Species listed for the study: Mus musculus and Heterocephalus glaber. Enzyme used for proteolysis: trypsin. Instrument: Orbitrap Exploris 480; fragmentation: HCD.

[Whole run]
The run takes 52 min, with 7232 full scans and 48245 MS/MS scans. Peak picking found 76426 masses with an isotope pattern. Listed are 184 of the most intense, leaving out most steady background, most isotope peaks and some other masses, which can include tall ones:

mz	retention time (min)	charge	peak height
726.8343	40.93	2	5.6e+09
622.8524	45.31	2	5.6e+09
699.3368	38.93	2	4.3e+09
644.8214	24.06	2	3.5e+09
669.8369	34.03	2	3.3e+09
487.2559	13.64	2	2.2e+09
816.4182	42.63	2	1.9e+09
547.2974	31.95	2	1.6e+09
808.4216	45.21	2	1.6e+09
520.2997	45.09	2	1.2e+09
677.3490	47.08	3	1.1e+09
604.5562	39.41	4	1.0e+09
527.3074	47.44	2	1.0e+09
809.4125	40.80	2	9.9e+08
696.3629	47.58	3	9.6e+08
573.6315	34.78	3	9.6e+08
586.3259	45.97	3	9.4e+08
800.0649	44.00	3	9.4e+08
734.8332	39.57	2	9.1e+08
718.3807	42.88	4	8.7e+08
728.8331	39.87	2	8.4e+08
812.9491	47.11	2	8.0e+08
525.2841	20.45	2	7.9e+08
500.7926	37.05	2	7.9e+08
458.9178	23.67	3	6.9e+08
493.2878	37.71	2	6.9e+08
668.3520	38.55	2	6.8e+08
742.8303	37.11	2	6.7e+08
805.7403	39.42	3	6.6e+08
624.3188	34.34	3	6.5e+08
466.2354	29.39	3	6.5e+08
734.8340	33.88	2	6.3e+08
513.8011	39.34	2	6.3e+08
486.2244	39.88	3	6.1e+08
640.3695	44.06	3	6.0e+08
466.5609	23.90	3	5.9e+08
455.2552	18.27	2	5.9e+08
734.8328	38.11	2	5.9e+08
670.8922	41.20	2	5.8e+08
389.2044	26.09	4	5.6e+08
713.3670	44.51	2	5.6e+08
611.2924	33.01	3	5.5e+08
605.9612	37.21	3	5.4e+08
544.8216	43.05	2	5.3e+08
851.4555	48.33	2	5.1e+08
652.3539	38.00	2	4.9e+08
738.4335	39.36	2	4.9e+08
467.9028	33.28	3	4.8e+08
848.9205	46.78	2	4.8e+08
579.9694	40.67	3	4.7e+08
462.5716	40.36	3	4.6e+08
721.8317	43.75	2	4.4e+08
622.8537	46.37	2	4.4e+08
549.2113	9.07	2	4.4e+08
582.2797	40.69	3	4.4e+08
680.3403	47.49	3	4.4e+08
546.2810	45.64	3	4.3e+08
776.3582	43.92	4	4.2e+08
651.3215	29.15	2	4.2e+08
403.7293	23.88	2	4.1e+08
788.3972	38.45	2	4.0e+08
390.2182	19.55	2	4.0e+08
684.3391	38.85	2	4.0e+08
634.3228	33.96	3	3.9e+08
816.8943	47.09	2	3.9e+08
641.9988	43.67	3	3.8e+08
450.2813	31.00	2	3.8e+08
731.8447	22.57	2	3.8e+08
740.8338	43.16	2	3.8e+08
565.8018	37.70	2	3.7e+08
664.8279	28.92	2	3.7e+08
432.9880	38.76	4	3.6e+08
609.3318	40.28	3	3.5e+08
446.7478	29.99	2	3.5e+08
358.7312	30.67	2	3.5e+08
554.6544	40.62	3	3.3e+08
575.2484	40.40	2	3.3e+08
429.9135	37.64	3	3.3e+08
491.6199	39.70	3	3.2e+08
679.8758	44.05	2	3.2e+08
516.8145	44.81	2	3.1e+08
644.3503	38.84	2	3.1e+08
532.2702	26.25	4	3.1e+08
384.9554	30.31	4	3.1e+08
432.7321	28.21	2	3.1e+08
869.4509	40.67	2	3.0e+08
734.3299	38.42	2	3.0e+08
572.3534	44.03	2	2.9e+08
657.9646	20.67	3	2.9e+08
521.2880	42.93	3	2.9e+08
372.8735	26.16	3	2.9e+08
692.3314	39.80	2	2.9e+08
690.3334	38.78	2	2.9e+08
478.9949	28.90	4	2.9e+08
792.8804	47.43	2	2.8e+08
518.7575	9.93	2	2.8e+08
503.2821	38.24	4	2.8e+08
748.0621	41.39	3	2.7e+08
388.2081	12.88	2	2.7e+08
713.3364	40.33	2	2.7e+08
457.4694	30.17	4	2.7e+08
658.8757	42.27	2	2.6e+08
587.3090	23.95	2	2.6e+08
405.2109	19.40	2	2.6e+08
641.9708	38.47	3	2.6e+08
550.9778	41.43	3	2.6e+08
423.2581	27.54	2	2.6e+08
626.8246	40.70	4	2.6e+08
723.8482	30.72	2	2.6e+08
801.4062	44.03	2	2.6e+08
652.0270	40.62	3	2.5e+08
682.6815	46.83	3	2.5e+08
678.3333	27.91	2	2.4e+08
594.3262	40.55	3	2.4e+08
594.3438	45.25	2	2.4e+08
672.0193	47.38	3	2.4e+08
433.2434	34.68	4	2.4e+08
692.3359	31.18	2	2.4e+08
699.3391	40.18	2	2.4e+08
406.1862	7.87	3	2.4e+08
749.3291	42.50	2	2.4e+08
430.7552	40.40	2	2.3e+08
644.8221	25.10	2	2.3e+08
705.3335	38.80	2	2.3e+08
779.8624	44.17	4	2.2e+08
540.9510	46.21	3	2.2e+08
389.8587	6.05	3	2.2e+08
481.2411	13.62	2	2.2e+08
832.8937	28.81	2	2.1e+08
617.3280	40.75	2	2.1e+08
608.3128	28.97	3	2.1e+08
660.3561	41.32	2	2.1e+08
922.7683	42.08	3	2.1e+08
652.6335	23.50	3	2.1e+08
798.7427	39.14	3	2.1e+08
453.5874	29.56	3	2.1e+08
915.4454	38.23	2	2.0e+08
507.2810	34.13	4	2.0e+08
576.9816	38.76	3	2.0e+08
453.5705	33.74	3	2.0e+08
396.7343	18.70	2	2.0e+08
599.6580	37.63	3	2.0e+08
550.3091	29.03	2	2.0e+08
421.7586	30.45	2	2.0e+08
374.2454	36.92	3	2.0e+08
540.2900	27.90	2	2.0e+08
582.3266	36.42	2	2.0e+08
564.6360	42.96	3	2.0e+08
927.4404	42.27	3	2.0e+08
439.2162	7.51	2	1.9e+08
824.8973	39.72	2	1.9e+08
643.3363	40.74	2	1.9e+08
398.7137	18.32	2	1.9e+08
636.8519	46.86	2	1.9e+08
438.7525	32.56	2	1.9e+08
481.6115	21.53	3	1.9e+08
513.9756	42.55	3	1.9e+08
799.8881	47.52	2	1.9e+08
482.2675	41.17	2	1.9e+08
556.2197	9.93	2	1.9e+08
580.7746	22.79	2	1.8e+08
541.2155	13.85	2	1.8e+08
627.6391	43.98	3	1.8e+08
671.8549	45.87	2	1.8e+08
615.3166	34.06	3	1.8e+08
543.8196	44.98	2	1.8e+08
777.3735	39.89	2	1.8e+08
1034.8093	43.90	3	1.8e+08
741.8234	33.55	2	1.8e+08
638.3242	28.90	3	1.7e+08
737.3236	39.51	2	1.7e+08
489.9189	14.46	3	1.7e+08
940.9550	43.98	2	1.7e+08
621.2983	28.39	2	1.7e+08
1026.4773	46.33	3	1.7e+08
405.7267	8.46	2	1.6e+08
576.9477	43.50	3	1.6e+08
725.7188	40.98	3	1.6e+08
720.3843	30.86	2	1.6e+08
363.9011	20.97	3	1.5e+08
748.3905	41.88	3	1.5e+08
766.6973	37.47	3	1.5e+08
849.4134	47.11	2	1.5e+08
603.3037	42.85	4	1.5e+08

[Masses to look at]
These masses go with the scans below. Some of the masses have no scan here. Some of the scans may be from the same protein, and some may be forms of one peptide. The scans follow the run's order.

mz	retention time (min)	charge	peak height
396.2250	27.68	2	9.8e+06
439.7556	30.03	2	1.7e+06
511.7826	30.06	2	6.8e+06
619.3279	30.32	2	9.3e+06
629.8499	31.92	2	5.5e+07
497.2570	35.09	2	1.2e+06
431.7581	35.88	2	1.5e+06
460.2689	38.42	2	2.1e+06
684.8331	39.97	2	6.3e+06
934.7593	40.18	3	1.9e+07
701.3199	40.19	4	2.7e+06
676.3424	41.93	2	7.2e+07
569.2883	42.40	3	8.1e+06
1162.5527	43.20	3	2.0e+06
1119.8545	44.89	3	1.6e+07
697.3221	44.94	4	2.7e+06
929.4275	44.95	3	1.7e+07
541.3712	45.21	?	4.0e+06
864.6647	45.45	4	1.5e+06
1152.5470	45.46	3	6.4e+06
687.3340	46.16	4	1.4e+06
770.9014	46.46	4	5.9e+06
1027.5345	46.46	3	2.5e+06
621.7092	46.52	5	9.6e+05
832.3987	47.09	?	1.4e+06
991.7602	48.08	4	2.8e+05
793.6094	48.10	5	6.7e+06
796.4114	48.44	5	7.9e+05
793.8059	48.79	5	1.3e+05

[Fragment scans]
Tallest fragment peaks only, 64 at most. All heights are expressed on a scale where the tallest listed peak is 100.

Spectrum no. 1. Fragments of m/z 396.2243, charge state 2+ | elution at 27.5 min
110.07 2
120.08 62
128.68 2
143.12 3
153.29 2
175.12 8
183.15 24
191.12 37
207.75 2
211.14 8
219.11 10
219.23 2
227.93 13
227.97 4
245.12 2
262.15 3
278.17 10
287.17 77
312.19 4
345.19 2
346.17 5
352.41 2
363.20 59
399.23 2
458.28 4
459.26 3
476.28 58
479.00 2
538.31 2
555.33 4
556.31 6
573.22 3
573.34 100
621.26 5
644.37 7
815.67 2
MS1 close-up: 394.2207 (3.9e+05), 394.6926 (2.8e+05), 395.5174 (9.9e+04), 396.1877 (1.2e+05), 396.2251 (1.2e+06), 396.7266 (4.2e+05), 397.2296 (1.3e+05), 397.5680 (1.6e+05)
Putative peptide: FAPLTSR
Confidence in the match: firm, 99%
Source protein: Tubulin beta-2A chain (Tubb2a, Q7TMM9, Mus musculus) (or a close relative)
What each peak is:
175.12: y1
262.15: y2
363.20: y3
476.28: y4
573.34: y5
287.17: y5^2
644.37: y6
219.11: b2
245.12: y2-17
345.19: y3-18
346.17: y3-17
458.28: y4-18
459.26: y4-17
555.33: y5-18
556.31: y5-17
278.17: y5-18^2
191.12: a2
183.15: internal PL-28
211.14: internal PL
312.19: internal PLT
120.08: F immonium

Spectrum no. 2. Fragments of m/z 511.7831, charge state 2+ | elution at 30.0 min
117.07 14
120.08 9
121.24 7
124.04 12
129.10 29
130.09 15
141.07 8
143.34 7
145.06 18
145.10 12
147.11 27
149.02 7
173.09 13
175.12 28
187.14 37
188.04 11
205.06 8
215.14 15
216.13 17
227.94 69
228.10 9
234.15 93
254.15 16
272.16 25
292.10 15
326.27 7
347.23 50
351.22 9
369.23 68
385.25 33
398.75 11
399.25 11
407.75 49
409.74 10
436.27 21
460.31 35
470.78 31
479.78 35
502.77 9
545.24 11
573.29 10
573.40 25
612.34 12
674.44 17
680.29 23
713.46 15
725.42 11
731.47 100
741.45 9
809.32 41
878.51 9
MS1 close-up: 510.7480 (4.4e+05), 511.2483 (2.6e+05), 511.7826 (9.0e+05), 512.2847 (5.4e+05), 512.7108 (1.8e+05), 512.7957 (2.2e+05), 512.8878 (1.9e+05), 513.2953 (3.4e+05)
Putative peptide: SGM[+15.9949]GTLLISK
Confidence in the match: firm, 99%
Source protein: Tubulin beta-2A chain (Tubb2a, Q7TMM9, Mus musculus) (or a close relative)
What each peak is:
147.11: y1
234.15: y2
347.23: y3
460.31: y4
573.40: y5
674.44: y6
731.47: y7
878.51: y8
145.06: b2
292.10: b3
129.10: y1-18
130.09: y1-17
216.13: y2-18
713.46: y7-18
228.10: b3-64
545.24: b6-18
612.34: b7-64
725.42: b8-64
117.07: a2
479.78: precursor-64^2
502.77: precursor-18^2
254.15: internal GTL-18
272.16: internal GTL
385.25: internal GTLL

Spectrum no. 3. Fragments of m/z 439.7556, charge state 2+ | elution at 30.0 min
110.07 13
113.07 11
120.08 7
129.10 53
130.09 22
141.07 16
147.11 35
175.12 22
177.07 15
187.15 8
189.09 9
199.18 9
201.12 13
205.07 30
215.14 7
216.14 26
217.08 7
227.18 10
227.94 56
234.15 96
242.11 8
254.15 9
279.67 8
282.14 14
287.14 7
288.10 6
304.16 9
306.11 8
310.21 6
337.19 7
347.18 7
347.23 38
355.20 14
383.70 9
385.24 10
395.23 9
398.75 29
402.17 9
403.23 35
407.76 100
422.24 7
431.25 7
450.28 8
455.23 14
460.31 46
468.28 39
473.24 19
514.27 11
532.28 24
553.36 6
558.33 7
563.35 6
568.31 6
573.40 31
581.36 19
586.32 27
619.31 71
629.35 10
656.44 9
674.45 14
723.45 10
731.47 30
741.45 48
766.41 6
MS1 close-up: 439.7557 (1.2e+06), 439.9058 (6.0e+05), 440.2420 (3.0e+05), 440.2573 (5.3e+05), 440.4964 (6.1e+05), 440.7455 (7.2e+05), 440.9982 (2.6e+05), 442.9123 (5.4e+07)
Compared with scan 2, the neutral mass is about 144.05 Da lighter. The two peak together, so the shorter may have broken off the longer in the ion source. Shared peaks include that scan's y1, y2, y3, y4, y5, y6 and y7.
Putative peptide: M[+15.9949]GTLLISK
Confidence in the match: firm, 99%
Source protein: Tubulin beta-2A chain (Tubb2a, Q7TMM9, Mus musculus) (or a close relative)
What each peak is:
147.11: y1
234.15: y2
347.23: y3
460.31: y4
573.40: y5
674.45: y6
731.47: y7
205.07: b2
306.11: b3
532.28: b5
129.10: y1-18
130.09: y1-17
216.14: y2-18
656.44: y6-18
141.07: b2-64
242.11: b3-64
288.10: b3-18
355.20: b4-64
468.28: b5-64
514.27: b5-18
581.36: b6-64
177.07: a2
407.76: precursor-64^2
431.25: precursor-17^2
385.24: internal GTLL

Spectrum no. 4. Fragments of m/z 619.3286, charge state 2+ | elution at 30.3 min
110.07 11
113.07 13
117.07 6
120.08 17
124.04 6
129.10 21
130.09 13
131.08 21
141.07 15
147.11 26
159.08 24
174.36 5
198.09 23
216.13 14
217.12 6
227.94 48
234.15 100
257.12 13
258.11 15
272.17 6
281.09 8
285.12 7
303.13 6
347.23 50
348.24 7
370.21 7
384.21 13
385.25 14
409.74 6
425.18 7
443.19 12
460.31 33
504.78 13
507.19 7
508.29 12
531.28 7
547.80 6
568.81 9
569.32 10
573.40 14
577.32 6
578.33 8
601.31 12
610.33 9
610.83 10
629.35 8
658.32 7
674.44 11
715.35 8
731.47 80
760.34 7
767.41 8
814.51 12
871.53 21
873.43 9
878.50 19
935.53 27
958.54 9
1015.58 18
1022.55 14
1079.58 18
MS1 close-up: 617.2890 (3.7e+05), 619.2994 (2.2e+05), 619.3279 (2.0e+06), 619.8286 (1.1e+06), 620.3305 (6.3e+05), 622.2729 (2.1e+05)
Relative to scan 2, this peptide measures about 215.09 Da heavier. Shared peaks include that scan's y1, y2, y3, y4, y5, y6, y7 and y8. Moved by the same mass: that scan's b3 to 507.19 (b6 here).
Putative peptide: GTGSGM[+15.9949]GTLLISK
Confidence in the match: firm, 99%
Source protein: Tubulin beta-2A chain (Tubb2a, Q7TMM9, Mus musculus) (or a close relative)
What each peak is:
147.11: y1
234.15: y2
347.23: y3
460.31: y4
573.40: y5
674.44: y6
731.47: y7
878.50: y8
935.53: y9
1022.55: y10
1079.58: y11
159.08: b2
303.13: b4
507.19: b6
129.10: y1-18
130.09: y1-17
216.13: y2-18
217.12: y2-17
871.53: y9-64
1015.58: y11-64
531.28: y11-18^2
141.07: b2-18
198.09: b3-18
285.12: b4-18
443.19: b6-64
760.34: b9-18
873.43: b10-18
131.08: a2
610.33: precursor-18^2
385.25: internal GTLL
610.83: precursor-18^2 M+1

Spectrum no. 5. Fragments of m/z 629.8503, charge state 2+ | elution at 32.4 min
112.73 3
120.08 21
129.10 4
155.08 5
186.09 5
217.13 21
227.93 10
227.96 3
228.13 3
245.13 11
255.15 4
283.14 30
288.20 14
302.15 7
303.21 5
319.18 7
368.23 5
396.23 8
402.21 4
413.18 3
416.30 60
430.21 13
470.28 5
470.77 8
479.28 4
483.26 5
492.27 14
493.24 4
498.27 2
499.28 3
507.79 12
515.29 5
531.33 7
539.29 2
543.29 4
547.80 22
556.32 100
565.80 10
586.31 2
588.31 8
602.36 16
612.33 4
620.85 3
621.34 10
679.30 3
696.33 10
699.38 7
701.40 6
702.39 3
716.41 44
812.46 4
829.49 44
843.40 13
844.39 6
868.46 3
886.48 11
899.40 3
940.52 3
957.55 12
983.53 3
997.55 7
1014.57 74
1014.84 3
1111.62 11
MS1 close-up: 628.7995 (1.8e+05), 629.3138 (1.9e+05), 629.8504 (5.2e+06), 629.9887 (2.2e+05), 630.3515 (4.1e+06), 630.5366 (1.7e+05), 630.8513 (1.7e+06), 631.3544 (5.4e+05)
Putative peptide: FPGQLNADLRK
Confidence in the match: firm, 99%
Source protein: Tubulin beta-2A chain (Tubb2a, Q7TMM9, Mus musculus) (or a close relative)
What each peak is:
303.21: y2
416.30: y3
531.33: y4
602.36: y5
716.41: y6
829.49: y7
957.55: y8
479.28: y8^2
1014.57: y9
507.79: y9^2
1111.62: y10
556.32: y10^2
245.13: b2
302.15: b3
430.21: b4
543.29: b5
843.40: b8
129.10: y1-18
699.38: y6-17
812.46: y7-17
940.52: y8-17
470.28: y8-18^2
470.77: y8-17^2
997.55: y9-17
499.28: y9-17^2
547.80: y10-17^2
413.18: b4-17
217.13: a2
402.21: a4
515.29: a5
620.85: precursor-18^2
621.34: precursor-17^2
155.08: internal PG
186.09: internal GQ
228.13: internal LN
283.14: internal PGQ
396.23: internal PGQL
120.08: F immonium

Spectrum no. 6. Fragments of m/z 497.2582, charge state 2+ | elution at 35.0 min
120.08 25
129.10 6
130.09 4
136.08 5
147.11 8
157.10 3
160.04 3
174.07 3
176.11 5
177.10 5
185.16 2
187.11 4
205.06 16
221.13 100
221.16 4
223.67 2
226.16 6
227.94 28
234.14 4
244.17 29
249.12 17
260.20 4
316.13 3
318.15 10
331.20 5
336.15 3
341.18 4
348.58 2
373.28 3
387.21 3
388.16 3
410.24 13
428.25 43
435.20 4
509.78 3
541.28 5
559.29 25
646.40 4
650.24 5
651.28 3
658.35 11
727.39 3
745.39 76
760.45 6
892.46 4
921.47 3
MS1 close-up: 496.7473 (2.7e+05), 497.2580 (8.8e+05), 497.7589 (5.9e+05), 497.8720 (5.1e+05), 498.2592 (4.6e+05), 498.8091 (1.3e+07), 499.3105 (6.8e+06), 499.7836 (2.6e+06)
Putative peptide: TFSVMPSPK
Confidence in the match: firm, 99%
Source protein: Tubulin beta-2A chain (Tubb2a, Q7TMM9, Mus musculus) (or a close relative)
What each peak is:
147.11: y1
244.17: y2
331.20: y3
428.25: y4
559.29: y5
658.35: y6
745.39: y7
892.46: y8
249.12: b2
336.15: b3
129.10: y1-18
130.09: y1-17
226.16: y2-18
410.24: y4-18
541.28: y5-18
727.39: y7-18
318.15: b3-18
221.13: a2
187.11: internal SV
316.13: internal MPS
120.08: F immonium

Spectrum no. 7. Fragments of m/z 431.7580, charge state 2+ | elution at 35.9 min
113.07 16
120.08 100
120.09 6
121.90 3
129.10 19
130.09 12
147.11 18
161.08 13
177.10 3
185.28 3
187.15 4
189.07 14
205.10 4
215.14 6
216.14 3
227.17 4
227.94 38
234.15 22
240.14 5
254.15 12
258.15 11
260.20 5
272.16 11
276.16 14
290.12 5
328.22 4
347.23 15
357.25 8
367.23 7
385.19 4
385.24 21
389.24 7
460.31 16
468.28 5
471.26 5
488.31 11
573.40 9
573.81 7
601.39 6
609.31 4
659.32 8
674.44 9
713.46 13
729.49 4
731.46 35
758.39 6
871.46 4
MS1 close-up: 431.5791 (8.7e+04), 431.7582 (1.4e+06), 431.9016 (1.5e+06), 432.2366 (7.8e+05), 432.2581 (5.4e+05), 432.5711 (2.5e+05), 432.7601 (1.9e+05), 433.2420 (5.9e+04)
Against scan 3, this peptide measures about 16.00 Da lighter. Recurring here: that scan's y1, y2, y3, y4, y5, y6 and y7. Moved by the same mass: scan 3's b2 to 189.07, b3 to 290.12.
Putative peptide: MGTLLISK
Confidence in the match: firm, 99%
Source protein: Tubulin beta-2A chain (Tubb2a, Q7TMM9, Mus musculus) (or a close relative)
What each peak is:
147.11: y1
234.15: y2
347.23: y3
460.31: y4
573.40: y5
674.44: y6
731.46: y7
189.07: b2
290.12: b3
129.10: y1-18
130.09: y1-17
216.14: y2-18
713.46: y7-18
385.19: b4-18
161.08: a2
254.15: internal GTL-18
272.16: internal GTL
328.22: internal TLL
385.24: internal GTLL

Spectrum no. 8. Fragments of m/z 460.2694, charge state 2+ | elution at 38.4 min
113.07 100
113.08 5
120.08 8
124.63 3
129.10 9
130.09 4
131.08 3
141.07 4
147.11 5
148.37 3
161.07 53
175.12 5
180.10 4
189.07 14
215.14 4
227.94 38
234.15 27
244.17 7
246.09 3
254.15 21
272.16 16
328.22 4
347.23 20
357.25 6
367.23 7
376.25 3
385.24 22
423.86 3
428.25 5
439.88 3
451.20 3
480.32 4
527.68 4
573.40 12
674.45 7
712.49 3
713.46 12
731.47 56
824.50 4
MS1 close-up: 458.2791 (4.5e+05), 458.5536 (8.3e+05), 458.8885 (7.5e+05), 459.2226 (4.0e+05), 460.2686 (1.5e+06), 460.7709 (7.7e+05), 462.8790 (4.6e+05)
Against scan 7, the neutral mass is about 57.02 Da heavier. Shared peaks include scan 7's y1, y2, y3, y5, y6 and y7. Shifted by that mass: that scan's b2 to 246.09 (b3 here).
Putative peptide: GMGTLLISK
Confidence in the match: firm, 99%
Source protein: Tubulin beta-2A chain (Tubb2a, Q7TMM9, Mus musculus) (or a close relative)
What each peak is:
147.11: y1
234.15: y2
347.23: y3
573.40: y5
674.45: y6
731.47: y7
189.07: b2
246.09: b3
129.10: y1-18
130.09: y1-17
713.46: y7-18
161.07: a2
215.14: internal TL
254.15: internal GTL-18
272.16: internal GTL
328.22: internal TLL
385.24: internal GTLL

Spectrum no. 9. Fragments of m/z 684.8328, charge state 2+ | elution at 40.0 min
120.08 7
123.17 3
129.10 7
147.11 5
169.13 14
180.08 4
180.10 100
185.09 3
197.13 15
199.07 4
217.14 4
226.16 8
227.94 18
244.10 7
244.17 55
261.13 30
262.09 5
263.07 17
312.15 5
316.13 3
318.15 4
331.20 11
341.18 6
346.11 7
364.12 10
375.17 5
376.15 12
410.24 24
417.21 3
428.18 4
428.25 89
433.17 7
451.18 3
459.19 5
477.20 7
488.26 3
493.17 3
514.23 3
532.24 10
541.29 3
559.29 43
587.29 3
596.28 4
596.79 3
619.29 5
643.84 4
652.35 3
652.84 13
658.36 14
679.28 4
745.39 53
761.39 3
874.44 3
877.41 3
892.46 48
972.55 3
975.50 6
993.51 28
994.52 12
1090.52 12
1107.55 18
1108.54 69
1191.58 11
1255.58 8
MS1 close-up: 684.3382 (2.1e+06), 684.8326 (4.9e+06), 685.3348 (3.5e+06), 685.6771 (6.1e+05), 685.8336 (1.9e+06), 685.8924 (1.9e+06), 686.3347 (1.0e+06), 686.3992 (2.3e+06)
Against scan 6, this peptide measures about 375.15 Da heavier. Recurring here: scan 6's y1, y2, y3, y4, y5, y6, y7 and y8.
Putative peptide: IM[+15.9949]N[+0.9840]TFSVMPSPK
Confidence in the match: firm, 99%
Source protein: Tubulin beta-2A chain (Tubb2a, Q7TMM9, Mus musculus) (or a close relative)
What each peak is:
147.11: y1
244.17: y2
331.20: y3
428.25: y4
559.29: y5
658.36: y6
745.39: y7
892.46: y8
993.51: y9
1108.54: y10
1255.58: y11
261.13: b2
376.15: b3
477.20: b4
129.10: y1-18
226.16: y2-18
410.24: y4-18
874.44: y8-18
975.50: y9-18
488.26: y9-18^2
1090.52: y10-18
1191.58: y11-64
619.29: y11-18^2
197.13: b2-64
312.15: b3-64
459.19: b4-18
877.41: b8-64
185.09: internal PS
263.07: internal M[+15.9949]N[+0.9840]
318.15: internal SVM
346.11: internal M[+15.9949]N[+0.9840]T-18
364.12: internal M[+15.9949]N[+0.9840]T
451.18: internal N[+0.9840]TFS
120.08: F immonium

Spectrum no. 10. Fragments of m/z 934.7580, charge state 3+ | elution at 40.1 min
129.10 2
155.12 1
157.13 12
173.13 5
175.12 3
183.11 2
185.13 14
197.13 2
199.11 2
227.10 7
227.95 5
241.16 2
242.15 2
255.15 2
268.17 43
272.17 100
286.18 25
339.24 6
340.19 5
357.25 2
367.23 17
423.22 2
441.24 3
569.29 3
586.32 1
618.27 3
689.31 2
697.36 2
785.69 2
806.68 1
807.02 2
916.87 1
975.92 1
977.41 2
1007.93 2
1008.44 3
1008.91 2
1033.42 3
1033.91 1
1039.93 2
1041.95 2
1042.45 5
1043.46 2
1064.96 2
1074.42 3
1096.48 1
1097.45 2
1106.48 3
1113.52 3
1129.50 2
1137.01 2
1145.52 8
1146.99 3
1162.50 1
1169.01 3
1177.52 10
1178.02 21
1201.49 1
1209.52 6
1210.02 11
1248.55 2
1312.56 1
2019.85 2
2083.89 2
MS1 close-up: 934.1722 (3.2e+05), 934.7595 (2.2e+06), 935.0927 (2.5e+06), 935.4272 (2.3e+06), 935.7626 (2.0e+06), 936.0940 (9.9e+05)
Putative peptide: ALTVPELTQQMFDSKNM[+31.9898]M[+15.9949]AAC[+57.0215]DPR
Confidence in the match: speculative, 25%
Next best: ALTVPELTQQM[+31.9898]FDSKNM[+15.9949]MAAC[+57.0215]DPR - speculative, 5%; ALTVPELTQQM[+31.9898]FDSKNMM[+15.9949]AAC[+57.0215]DPR - speculative, 5%
Too few site-determining ions to place the modification firmly.
Source protein: Tubulin beta-2A chain (Tubb2a, Q7TMM9, Mus musculus) (or a close relative), if the peptide is right
What each peak is (first sequence):
175.12: y1
272.17: y2
618.27: y5
689.31: y6
1039.93: y17^2
1096.48: y18^2
1209.52: y20^2
185.13: b2
286.18: b3
255.15: y2-17
1177.52: y10-64
268.17: b3-18
367.23: b4-18
157.13: a2
197.13: internal VP
199.11: internal PE-28
227.10: internal PE
340.19: internal PEL
441.24: internal PELT
569.29: internal PELTQ
697.36: internal PELTQQ
1210.02: y20^2 M+1

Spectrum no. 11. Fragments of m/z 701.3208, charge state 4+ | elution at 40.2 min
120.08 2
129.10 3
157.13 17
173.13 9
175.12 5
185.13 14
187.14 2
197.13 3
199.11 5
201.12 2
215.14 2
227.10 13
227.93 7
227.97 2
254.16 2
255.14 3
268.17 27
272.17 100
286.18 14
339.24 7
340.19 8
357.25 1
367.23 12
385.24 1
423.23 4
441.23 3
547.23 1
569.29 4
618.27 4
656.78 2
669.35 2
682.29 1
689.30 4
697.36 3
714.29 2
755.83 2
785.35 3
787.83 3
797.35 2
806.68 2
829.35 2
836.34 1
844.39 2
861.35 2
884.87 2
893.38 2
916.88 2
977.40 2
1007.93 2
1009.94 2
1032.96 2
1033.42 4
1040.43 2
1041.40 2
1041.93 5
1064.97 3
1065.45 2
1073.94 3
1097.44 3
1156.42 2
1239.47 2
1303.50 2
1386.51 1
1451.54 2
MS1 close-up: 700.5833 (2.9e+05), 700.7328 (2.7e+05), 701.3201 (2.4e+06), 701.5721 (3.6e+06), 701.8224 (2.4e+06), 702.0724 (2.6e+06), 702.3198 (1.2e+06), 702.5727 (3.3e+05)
Putative peptide: ALTVPELTQQM[+15.9949]FDSKNMM[+31.9898]AAC[+57.0215]DPR
Confidence in the match: tentative, 45%
Next best: ALTVPELTQQM[+15.9949]FDSKNM[+31.9898]MAAC[+57.0215]DPR - tentative, 40%
Too few site-determining ions to place the modification firmly.
Source protein: Tubulin beta-2A chain (Tubb2a, Q7TMM9, Mus musculus) (or a close relative)
What each peak is (first sequence):
175.12: y1
272.17: y2
547.23: y4
618.27: y5
689.30: y6
656.78: y11^2
714.29: y12^2
787.83: y13^2
861.35: y14^2
806.68: y20^3
185.13: b2
286.18: b3
385.24: b4
254.16: y2-18
255.14: y2-17
268.17: b3-18
367.23: b4-18
157.13: a2
357.25: a4
173.13: internal TV-28
187.14: internal LT-28
197.13: internal VP
199.11: internal PE-28
201.12: internal TV
215.14: internal LT
227.10: internal PE
340.19: internal PEL
441.23: internal PELT
569.29: internal PELTQ
697.36: internal PELTQQ
120.08: F immonium

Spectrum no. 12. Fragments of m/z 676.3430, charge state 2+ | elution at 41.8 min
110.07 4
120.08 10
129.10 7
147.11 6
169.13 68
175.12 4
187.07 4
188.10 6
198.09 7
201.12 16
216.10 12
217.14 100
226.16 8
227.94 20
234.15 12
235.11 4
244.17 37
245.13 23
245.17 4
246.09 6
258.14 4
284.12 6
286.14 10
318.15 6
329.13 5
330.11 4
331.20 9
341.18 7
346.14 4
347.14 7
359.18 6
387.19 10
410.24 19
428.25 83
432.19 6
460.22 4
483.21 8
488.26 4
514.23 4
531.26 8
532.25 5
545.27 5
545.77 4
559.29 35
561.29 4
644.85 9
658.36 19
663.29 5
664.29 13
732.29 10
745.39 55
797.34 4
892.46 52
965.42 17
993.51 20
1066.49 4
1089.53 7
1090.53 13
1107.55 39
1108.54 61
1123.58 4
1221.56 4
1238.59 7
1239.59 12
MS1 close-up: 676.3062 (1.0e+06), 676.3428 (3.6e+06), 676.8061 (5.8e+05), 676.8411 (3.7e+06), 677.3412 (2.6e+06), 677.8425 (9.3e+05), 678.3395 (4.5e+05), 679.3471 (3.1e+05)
Against scan 6, the neutral mass is about 358.17 Da heavier. Recurring here: that scan's y1, y2, y3, y4, y5, y6, y7 and y8.
Putative peptide: IMNTFSVMPSPK
Confidence in the match: firm, 99%
Source protein: Tubulin beta-2A chain (Tubb2a, Q7TMM9, Mus musculus) (or a close relative)
What each peak is:
147.11: y1
244.17: y2
331.20: y3
428.25: y4
559.29: y5
658.36: y6
745.39: y7
892.46: y8
993.51: y9
1107.55: y10
1238.59: y11
245.13: b2
359.18: b3
460.22: b4
129.10: y1-18
226.16: y2-18
410.24: y4-18
488.26: y9-18^2
1089.53: y10-18
1090.53: y10-17
545.27: y10-18^2
545.77: y10-17^2
1221.56: y11-17
217.14: a2
188.10: internal NT-28
198.09: internal NT-18
216.10: internal NT
235.11: internal FS
246.09: internal MN
318.15: internal SVM
329.13: internal MNT-18
347.14: internal MNT
120.08: F immonium

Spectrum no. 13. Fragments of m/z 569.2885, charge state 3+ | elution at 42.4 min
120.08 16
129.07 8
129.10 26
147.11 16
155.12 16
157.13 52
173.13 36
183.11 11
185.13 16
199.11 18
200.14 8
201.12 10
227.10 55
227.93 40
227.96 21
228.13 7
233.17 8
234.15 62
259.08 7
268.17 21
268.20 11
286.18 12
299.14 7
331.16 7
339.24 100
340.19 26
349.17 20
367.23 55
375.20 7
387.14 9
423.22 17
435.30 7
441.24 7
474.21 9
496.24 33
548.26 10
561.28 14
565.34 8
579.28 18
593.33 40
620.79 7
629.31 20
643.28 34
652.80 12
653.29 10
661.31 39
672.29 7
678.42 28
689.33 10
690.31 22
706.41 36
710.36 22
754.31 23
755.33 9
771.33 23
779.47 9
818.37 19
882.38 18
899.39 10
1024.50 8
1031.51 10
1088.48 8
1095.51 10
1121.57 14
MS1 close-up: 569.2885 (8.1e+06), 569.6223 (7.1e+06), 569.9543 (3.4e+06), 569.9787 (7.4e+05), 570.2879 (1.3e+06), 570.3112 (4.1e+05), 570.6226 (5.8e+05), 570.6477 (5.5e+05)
Putative peptide: ALTVPELT[-18.0106]QQM[+15.9949]FDSK
Confidence in the match: tentative, 50%
Next best: ALTVPE[-18.0106]LTQQM[+15.9949]FDSK - speculative, 35%
Too few site-determining ions to place the modification firmly.
Source protein: Tubulin beta-2A chain (Tubb2a, Q7TMM9, Mus musculus) (or a close relative)
What each peak is (first sequence):
147.11: y1
234.15: y2
349.17: y3
496.24: y4
643.28: y5
899.39: y7
1095.51: y9
548.26: y9^2
661.31: y11^2
185.13: b2
286.18: b3
129.10: y1-18
331.16: y3-18
579.28: y5-64
754.31: y6-17
882.38: y7-17
629.31: y11-64^2
652.80: y11-17^2
268.17: b3-18
367.23: b4-18
593.33: b6-18
706.41: b7-18
157.13: a2
173.13: internal TV-28
183.11: internal TV-18
199.11: internal PE-28
201.12: internal TV
227.10: internal PE
340.19: internal PEL
423.22: internal PELT[-18.0106]
120.08: F immonium

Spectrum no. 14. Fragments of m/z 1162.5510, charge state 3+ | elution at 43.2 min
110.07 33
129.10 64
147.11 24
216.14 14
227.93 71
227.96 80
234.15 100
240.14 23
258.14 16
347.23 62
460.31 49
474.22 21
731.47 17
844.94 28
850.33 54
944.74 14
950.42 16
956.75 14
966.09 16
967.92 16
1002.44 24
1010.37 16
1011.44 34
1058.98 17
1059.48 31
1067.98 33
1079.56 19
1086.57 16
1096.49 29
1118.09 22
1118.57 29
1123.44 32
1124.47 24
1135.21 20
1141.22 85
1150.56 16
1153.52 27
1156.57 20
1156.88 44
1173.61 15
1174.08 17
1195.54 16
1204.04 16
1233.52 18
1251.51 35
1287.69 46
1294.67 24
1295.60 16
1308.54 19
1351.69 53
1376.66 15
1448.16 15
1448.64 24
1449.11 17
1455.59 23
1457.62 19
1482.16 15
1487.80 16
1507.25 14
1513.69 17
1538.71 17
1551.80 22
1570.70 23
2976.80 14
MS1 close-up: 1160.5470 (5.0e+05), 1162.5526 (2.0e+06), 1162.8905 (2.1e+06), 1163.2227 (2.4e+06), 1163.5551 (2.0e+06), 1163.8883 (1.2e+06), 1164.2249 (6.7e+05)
Putative peptide: unknown

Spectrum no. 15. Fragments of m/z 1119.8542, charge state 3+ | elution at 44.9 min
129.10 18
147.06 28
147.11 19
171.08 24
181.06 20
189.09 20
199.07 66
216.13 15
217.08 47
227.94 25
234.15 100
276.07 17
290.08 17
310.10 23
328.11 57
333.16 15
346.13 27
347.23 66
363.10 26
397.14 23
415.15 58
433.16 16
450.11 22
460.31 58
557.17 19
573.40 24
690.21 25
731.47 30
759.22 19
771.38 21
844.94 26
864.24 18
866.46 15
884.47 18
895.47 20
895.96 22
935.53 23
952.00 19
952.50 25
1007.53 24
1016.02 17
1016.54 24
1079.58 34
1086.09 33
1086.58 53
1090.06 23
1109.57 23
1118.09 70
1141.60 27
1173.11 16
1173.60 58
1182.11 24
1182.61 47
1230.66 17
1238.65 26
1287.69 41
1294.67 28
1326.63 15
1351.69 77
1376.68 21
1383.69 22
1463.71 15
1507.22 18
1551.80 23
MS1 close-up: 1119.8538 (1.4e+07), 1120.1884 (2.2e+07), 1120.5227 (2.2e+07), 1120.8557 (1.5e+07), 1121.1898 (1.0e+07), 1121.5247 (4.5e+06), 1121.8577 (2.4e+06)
Against scan 4, this peptide measures about 2119.90 Da heavier. Recurring here: scan 4's y1, y2, y3, y4, y5, y7, y9 and y11.
Putative peptide: ESESC[+57.0215]DC[+71.0371]LQGFQLTHSLGGGTGSGM[+15.9949]GTLLISK
Confidence in the match: fair, 75%
Source protein: Tubulin beta-2A chain (Tubb2a, Q7TMM9, Mus musculus) (or a close relative), if the peptide is right
What each peak is:
147.11: y1
234.15: y2
347.23: y3
460.31: y4
573.40: y5
731.47: y7
935.53: y9
1079.58: y11
1294.67: y14
1351.69: y15
1551.80: y17
844.94: y18^2
895.47: y19^2
952.00: y20^2
1016.02: y21^2
1118.09: y23^2
1182.11: y24^2
1238.65: y25^2
217.08: b2
346.13: b3
433.16: b4
129.10: y1-18
216.13: y2-18
1230.66: y14-64
1287.69: y15-64
1007.53: y21-17^2
1109.57: y23-17^2
1173.11: y24-18^2
1173.60: y24-17^2
199.07: b2-18
328.11: b3-18
415.15: b4-18
690.21: b6-18
189.09: a2
276.07: internal C[+57.0215]D
290.08: internal DC[+71.0371]
333.16: internal QGF
363.10: internal SC[+57.0215]D
450.11: internal C[+57.0215]DC[+71.0371]
952.50: y20^2 M+1
1182.61: y24^2 M+1

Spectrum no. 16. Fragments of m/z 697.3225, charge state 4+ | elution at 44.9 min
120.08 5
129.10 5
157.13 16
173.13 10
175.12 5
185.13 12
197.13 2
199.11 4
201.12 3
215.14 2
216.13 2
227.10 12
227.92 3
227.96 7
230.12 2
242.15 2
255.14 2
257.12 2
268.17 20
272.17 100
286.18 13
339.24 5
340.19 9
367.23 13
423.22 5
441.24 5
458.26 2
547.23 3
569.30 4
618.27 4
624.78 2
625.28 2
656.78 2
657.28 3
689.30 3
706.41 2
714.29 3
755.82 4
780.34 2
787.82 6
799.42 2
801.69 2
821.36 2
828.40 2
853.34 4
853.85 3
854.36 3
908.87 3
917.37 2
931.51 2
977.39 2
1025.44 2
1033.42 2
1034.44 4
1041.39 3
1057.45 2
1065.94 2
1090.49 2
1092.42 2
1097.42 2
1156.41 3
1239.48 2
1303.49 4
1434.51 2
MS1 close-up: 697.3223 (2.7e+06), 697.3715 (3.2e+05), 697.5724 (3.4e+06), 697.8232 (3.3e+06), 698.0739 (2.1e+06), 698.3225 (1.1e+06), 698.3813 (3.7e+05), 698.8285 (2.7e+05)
Putative peptide: ALTVPELTQQMFDSKNM[+15.9949]M[+15.9949]AAC[+57.0215]DPR
Confidence in the match: firm, 99%
Source protein: Tubulin beta-2A chain (Tubb2a, Q7TMM9, Mus musculus) (or a close relative)
What each peak is:
175.12: y1
272.17: y2
547.23: y4
618.27: y5
689.30: y6
1097.42: y9
656.78: y11^2
714.29: y12^2
787.82: y13^2
853.34: y14^2
917.37: y15^2
185.13: b2
286.18: b3
255.14: y2-17
1033.42: y9-64
624.78: y11-64^2
755.82: y13-64^2
268.17: b3-18
367.23: b4-18
706.41: b7-18
157.13: a2
173.13: internal TV-28
197.13: internal VP
199.11: internal PE-28
201.12: internal TV
215.14: internal LT
216.13: internal SK
227.10: internal PE
230.12: internal TQ
257.12: internal QQ
340.19: internal PEL
441.24: internal PELT
120.08: F immonium
657.28: y11^2 M+1

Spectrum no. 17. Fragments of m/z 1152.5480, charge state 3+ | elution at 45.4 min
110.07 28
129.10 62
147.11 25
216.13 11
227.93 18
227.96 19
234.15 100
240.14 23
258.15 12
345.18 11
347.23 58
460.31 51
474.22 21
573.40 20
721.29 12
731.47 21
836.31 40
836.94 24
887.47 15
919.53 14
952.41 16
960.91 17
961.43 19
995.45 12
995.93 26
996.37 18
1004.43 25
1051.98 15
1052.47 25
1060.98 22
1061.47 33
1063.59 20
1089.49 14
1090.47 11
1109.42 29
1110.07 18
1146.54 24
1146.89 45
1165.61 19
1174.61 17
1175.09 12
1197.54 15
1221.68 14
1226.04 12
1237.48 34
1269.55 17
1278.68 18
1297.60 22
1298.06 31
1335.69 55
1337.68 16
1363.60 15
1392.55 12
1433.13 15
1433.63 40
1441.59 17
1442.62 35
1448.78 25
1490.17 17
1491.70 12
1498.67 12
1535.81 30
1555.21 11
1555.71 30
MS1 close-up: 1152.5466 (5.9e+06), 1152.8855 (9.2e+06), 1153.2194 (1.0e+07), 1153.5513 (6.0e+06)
Compared with scan 8, the neutral mass is about 2536.10 Da heavier. Shared peaks include that scan's y1, y2, y3, y5 and y7.
Putative peptide: KESESC[+57.0215]DC[+57.0215]LQGFQLTHSLGGGTGSGMGTLLISK
Confidence in the match: firm, 99%
Source protein: Tubulin beta-2A chain (Tubb2a, Q7TMM9, Mus musculus) (or a close relative)
What each peak is:
147.11: y1
234.15: y2
347.23: y3
460.31: y4
573.40: y5
731.47: y7
919.53: y9
1063.59: y11
1278.68: y14
1335.69: y15
1448.78: y16
1535.81: y17
836.94: y18^2
887.47: y19^2
1110.07: y23^2
1491.70: y29^2
258.15: b2
345.18: b3
474.22: b4
721.29: b6
836.31: b7
1109.42: b9
1237.48: b10
960.91: b16^2
1004.43: b17^2
1060.98: b18^2
1089.49: b19^2
1498.67: b29^2
1555.21: b30^2
129.10: y1-18
216.13: y2-18
240.14: b2-18
952.41: b16-17^2
995.93: b17-17^2
1052.47: b18-17^2
1433.13: b28-18^2
1146.54: precursor-18^3
110.07: H immonium
1061.47: b18^2 M+1
1433.63: b28-18^2 M+1
1555.71: b30^2 M+1

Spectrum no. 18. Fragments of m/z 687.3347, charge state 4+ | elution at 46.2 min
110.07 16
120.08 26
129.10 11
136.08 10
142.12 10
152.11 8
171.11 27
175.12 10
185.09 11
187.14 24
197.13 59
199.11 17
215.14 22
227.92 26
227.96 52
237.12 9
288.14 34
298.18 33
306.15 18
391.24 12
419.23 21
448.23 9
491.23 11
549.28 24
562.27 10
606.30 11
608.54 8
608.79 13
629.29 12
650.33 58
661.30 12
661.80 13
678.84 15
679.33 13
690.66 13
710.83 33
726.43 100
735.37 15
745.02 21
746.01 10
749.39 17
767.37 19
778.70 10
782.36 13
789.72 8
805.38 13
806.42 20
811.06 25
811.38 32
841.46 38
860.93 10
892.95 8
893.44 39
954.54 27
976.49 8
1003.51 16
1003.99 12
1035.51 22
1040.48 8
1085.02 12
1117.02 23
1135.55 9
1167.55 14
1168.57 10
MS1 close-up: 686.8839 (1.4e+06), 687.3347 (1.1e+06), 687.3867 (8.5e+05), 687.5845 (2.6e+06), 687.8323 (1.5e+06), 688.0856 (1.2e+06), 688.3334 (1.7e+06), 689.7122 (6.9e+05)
Putative peptide: not identified

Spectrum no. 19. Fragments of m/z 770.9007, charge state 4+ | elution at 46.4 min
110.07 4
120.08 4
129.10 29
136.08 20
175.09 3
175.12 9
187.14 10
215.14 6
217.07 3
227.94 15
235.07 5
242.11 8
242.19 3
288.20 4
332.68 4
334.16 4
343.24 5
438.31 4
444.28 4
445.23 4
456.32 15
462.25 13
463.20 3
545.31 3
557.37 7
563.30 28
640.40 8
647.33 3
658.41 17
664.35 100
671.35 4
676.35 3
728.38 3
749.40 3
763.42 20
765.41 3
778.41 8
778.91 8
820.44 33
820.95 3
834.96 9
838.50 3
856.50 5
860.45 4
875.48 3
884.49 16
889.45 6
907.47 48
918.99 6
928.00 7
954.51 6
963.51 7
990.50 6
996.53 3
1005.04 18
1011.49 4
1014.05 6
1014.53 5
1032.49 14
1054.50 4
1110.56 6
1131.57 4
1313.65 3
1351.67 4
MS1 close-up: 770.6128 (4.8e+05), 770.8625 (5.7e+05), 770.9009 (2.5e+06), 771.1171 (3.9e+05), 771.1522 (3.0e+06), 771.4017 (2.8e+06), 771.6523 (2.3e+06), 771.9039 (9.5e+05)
Putative peptide: TLKLTTPTYGDLNHLVSATM[+15.9949]SGVTTC[+71.0371]LR
Confidence in the match: good, 90%
Source protein: Tubulin beta-2A chain (Tubb2a, Q7TMM9, Mus musculus) (or a close relative)
What each peak is:
175.12: y1
288.20: y2
462.25: y3
563.30: y4
664.35: y5
332.68: y5^2
763.42: y6
820.44: y7
907.47: y8
1054.50: y9
215.14: b2
343.24: b3
456.32: b4
557.37: b5
658.41: b6
778.41: b14^2
834.96: b15^2
884.49: b16^2
928.00: b17^2
963.51: b18^2
1014.05: b19^2
445.23: y3-17
889.45: y8-18
990.50: y9-64
438.31: b4-18
640.40: b6-18
838.50: b8-18
875.48: b16-18^2
918.99: b17-18^2
954.51: b18-18^2
1005.04: b19-18^2
187.14: a2
217.07: internal M[+15.9949]S-18
235.07: internal M[+15.9949]S
242.19: internal LK
444.28: internal KLTT
110.07: H immonium
136.08: Y immonium
778.91: b14^2 M+1

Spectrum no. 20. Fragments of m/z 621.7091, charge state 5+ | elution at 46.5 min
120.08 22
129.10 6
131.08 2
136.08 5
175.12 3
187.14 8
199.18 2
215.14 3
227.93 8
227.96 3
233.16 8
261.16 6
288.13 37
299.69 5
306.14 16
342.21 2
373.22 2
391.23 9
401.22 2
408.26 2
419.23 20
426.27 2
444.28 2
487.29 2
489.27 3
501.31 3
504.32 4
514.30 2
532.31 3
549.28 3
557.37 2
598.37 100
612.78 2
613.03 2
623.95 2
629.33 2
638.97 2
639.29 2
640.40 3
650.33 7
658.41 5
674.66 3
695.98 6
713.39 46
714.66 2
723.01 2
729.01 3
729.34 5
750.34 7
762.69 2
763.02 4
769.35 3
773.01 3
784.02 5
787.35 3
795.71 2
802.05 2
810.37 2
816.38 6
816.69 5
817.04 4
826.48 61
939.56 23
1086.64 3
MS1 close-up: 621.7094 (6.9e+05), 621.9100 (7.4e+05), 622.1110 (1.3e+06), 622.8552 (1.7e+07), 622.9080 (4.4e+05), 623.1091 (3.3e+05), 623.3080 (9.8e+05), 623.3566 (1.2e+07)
Putative peptide: TLKLTTPTYGDLNHLVSATM[+15.9949]SGVTTC[+57.0215]LR with a calcium ion in place of two protons (+37.947 Da) (unlocalised)
Confidence in the match: tentative, 40%
Source protein: Tubulin beta-2A chain (Tubb2a, Q7TMM9, Mus musculus) (or a close relative), if the peptide is right
What each peak is:
175.12: y1
549.28: y4
650.33: y5
695.98: y19^3
750.34: y20^3
784.02: y21^3
816.38: y22^3
215.14: b2
557.37: b5
658.41: b6
640.40: b6-18
187.14: a2
136.08: Y immonium

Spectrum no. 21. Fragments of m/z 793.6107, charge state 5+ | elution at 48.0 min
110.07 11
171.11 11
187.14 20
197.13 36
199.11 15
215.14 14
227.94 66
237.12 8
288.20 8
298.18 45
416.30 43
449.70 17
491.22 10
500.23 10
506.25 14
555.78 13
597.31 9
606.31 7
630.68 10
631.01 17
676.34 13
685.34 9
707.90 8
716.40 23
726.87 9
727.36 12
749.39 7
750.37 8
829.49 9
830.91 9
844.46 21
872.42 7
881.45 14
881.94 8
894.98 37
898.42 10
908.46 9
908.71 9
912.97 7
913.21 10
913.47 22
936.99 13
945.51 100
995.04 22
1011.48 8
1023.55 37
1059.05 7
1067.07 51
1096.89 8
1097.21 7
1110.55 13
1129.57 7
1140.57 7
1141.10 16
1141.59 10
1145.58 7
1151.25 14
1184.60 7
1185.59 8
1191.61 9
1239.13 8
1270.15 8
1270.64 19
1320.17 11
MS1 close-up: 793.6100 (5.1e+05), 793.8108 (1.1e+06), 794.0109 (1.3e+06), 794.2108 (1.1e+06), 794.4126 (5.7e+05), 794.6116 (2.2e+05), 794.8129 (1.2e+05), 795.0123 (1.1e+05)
Against scan 5, the neutral mass is about 2705.33 Da heavier. The peaks in common include that scan's y3, y6 and y7.
Putative peptide: LTTPTYGDLNHLVSATM[+15.9949]SGVTTC[+57.0215]LRFPGQLNADLRK
Confidence in the match: good, 90%
Source protein: Tubulin beta-2A chain (Tubb2a, Q7TMM9, Mus musculus) (or a close relative)
What each peak is:
416.30: y3
716.40: y6
829.49: y7
707.90: y12^2
844.46: y14^2
894.98: y15^2
945.51: y16^2
630.68: y16^3
995.04: y17^2
1023.55: y18^2
1067.07: y19^2
1140.57: y20^2
1270.15: y23^2
1184.60: y32^3
215.14: b2
936.99: y16-17^2
197.13: b2-18
298.18: b3-18
187.14: a2
171.11: internal TP-28
199.11: internal TP
110.07: H immonium
1270.64: y23^2 M+1

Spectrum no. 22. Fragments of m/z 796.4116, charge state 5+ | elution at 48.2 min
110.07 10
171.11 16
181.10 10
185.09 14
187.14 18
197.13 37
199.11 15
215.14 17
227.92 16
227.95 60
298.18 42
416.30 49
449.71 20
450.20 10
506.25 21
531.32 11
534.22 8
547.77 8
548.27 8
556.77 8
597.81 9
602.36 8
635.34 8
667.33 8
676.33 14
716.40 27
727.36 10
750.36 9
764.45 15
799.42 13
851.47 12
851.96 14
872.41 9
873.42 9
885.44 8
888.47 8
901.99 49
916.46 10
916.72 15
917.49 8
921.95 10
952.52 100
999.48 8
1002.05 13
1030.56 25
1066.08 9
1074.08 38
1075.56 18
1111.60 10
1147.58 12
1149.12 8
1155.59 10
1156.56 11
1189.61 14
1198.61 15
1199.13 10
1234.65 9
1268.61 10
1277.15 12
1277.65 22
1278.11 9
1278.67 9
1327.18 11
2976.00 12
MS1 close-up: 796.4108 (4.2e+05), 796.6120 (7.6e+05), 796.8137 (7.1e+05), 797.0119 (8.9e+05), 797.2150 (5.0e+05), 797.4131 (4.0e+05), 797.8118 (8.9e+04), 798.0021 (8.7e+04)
Putative peptide: LTTPTYGDLNHLVSATM[+15.9949]SGVTTC[+71.0371]LRFPGQLNADLRK
Confidence in the match: tentative, 40%
Source protein: Tubulin beta-2A chain (Tubb2a, Q7TMM9, Mus musculus) (or a close relative), if the peptide is right
What each peak is:
416.30: y3
531.32: y4
602.36: y5
716.40: y6
764.45: y13^2
851.47: y14^2
901.99: y15^2
952.52: y16^2
635.34: y16^3
1002.05: y17^2
1030.56: y18^2
1074.08: y19^2
1147.58: y20^2
1277.15: y23^2
1155.59: y31^3
215.14: b2
916.46: b17^2
1189.61: y21-17^2
197.13: b2-18
298.18: b3-18
187.14: a2
171.11: internal TP-28
181.10: internal TP-18
199.11: internal TP
534.22: internal PTYGD
110.07: H immonium
1277.65: y23^2 M+1

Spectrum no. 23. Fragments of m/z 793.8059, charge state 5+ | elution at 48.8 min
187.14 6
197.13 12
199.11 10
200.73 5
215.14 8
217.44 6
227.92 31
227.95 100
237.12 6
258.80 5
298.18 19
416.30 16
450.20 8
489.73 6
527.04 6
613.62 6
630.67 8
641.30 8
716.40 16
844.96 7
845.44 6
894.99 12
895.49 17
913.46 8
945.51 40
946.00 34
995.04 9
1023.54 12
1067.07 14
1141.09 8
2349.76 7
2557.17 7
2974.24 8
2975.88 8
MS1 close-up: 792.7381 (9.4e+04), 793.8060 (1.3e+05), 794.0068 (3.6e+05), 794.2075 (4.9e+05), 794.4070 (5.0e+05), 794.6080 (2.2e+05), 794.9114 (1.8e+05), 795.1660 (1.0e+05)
Putative peptide: LTTPTYGDLN[+0.9840]HLVSATM[+15.9949]SGVTTC[+57.0215]LRFPGQLNADLRK
Confidence in the match: tentative, 40%
Source protein: Tubulin beta-2A chain (Tubb2a, Q7TMM9, Mus musculus) (or a close relative), if the peptide is right
What each peak is:
416.30: y3
716.40: y6
894.99: y15^2
945.51: y16^2
630.67: y16^3
995.04: y17^2
1023.54: y18^2
1067.07: y19^2
215.14: b2
197.13: b2-18
298.18: b3-18
187.14: a2
895.49: y15^2 M+1

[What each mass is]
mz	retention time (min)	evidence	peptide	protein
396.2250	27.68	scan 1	FAPLTSR	Tubb2a (or a close relative)
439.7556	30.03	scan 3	M[+15.9949]GTLLISK	Tubb2a (or a close relative)
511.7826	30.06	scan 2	SGM[+15.9949]GTLLISK	Tubb2a (or a close relative)
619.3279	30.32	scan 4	GTGSGM[+15.9949]GTLLISK	Tubb2a (or a close relative)
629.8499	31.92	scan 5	FPGQLNADLRK	Tubb2a (or a close relative)
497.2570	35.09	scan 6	TFSVMPSPK	Tubb2a (or a close relative)
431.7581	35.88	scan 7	MGTLLISK	Tubb2a (or a close relative)
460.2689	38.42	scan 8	GMGTLLISK	Tubb2a (or a close relative)
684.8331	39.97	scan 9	IM[+15.9949]N[+0.9840]TFSVMPSPK	Tubb2a (or a close relative)
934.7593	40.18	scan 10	ALTVPELTQQMFDSKNM[+31.9898]M[+15.9949]AAC[+57.0215]DPR (only a guess)	Tubb2a (or a close relative), if the peptide is right
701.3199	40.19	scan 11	ALTVPELTQQM[+15.9949]FDSKNMM[+31.9898]AAC[+57.0215]DPR (site uncertain)	Tubb2a (or a close relative)
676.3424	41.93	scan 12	IMNTFSVMPSPK	Tubb2a (or a close relative)
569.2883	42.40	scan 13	ALTVPELT[-18.0106]QQM[+15.9949]FDSK (site uncertain)	Tubb2a (or a close relative)
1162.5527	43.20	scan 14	unlabelled	-
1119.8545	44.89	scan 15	ESESC[+57.0215]DC[+71.0371]LQGFQLTHSLGGGTGSGM[+15.9949]GTLLISK (uncertain)	Tubb2a (or a close relative), if the peptide is right
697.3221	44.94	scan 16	ALTVPELTQQMFDSKNM[+15.9949]M[+15.9949]AAC[+57.0215]DPR	Tubb2a (or a close relative)
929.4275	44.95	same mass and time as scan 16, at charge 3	ALTVPELTQQMFDSKNM[+15.9949]M[+15.9949]AAC[+57.0215]DPR	Tubb2a (or a close relative)
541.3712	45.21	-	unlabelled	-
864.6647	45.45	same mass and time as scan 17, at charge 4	KESESC[+57.0215]DC[+57.0215]LQGFQLTHSLGGGTGSGMGTLLISK	Tubb2a (or a close relative)
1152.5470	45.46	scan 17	KESESC[+57.0215]DC[+57.0215]LQGFQLTHSLGGGTGSGMGTLLISK	Tubb2a (or a close relative)
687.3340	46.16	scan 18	unlabelled	-
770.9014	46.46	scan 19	TLKLTTPTYGDLNHLVSATM[+15.9949]SGVTTC[+71.0371]LR	Tubb2a (or a close relative)
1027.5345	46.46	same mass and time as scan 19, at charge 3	TLKLTTPTYGDLNHLVSATM[+15.9949]SGVTTC[+71.0371]LR	Tubb2a (or a close relative)
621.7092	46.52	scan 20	TLKLTTPTYGDLNHLVSATM[+15.9949]SGVTTC[+57.0215]LR + a calcium ion in place of two protons (+37.947 Da) (site open) (only a guess)	Tubb2a (or a close relative), if the peptide is right
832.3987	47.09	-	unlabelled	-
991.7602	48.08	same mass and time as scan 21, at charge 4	LTTPTYGDLNHLVSATM[+15.9949]SGVTTC[+57.0215]LRFPGQLNADLRK	Tubb2a (or a close relative)
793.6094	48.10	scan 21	LTTPTYGDLNHLVSATM[+15.9949]SGVTTC[+57.0215]LRFPGQLNADLRK	Tubb2a (or a close relative)
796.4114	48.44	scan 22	LTTPTYGDLNHLVSATM[+15.9949]SGVTTC[+71.0371]LRFPGQLNADLRK (only a guess)	Tubb2a (or a close relative), if the peptide is right
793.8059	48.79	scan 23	LTTPTYGDLN[+0.9840]HLVSATM[+15.9949]SGVTTC[+57.0215]LRFPGQLNADLRK (only a guess)	Tubb2a (or a close relative), if the peptide is right

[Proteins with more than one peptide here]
- Scans 1, 2, 3, 4, 5, 6, 7, 8, 9, 11, 12, 13, 16, 17, 19 and 21: 13 peptides of Tubulin beta-2A chain (Tubb2a, Q7TMM9, Mus musculus). These scans cover residues 122-154, 163-174, 214-252, 270-276 and 283-306 of its 445 residues. Each could also come from a close relative. Scans 10, 15, 20, 22 and 23 may belong here too.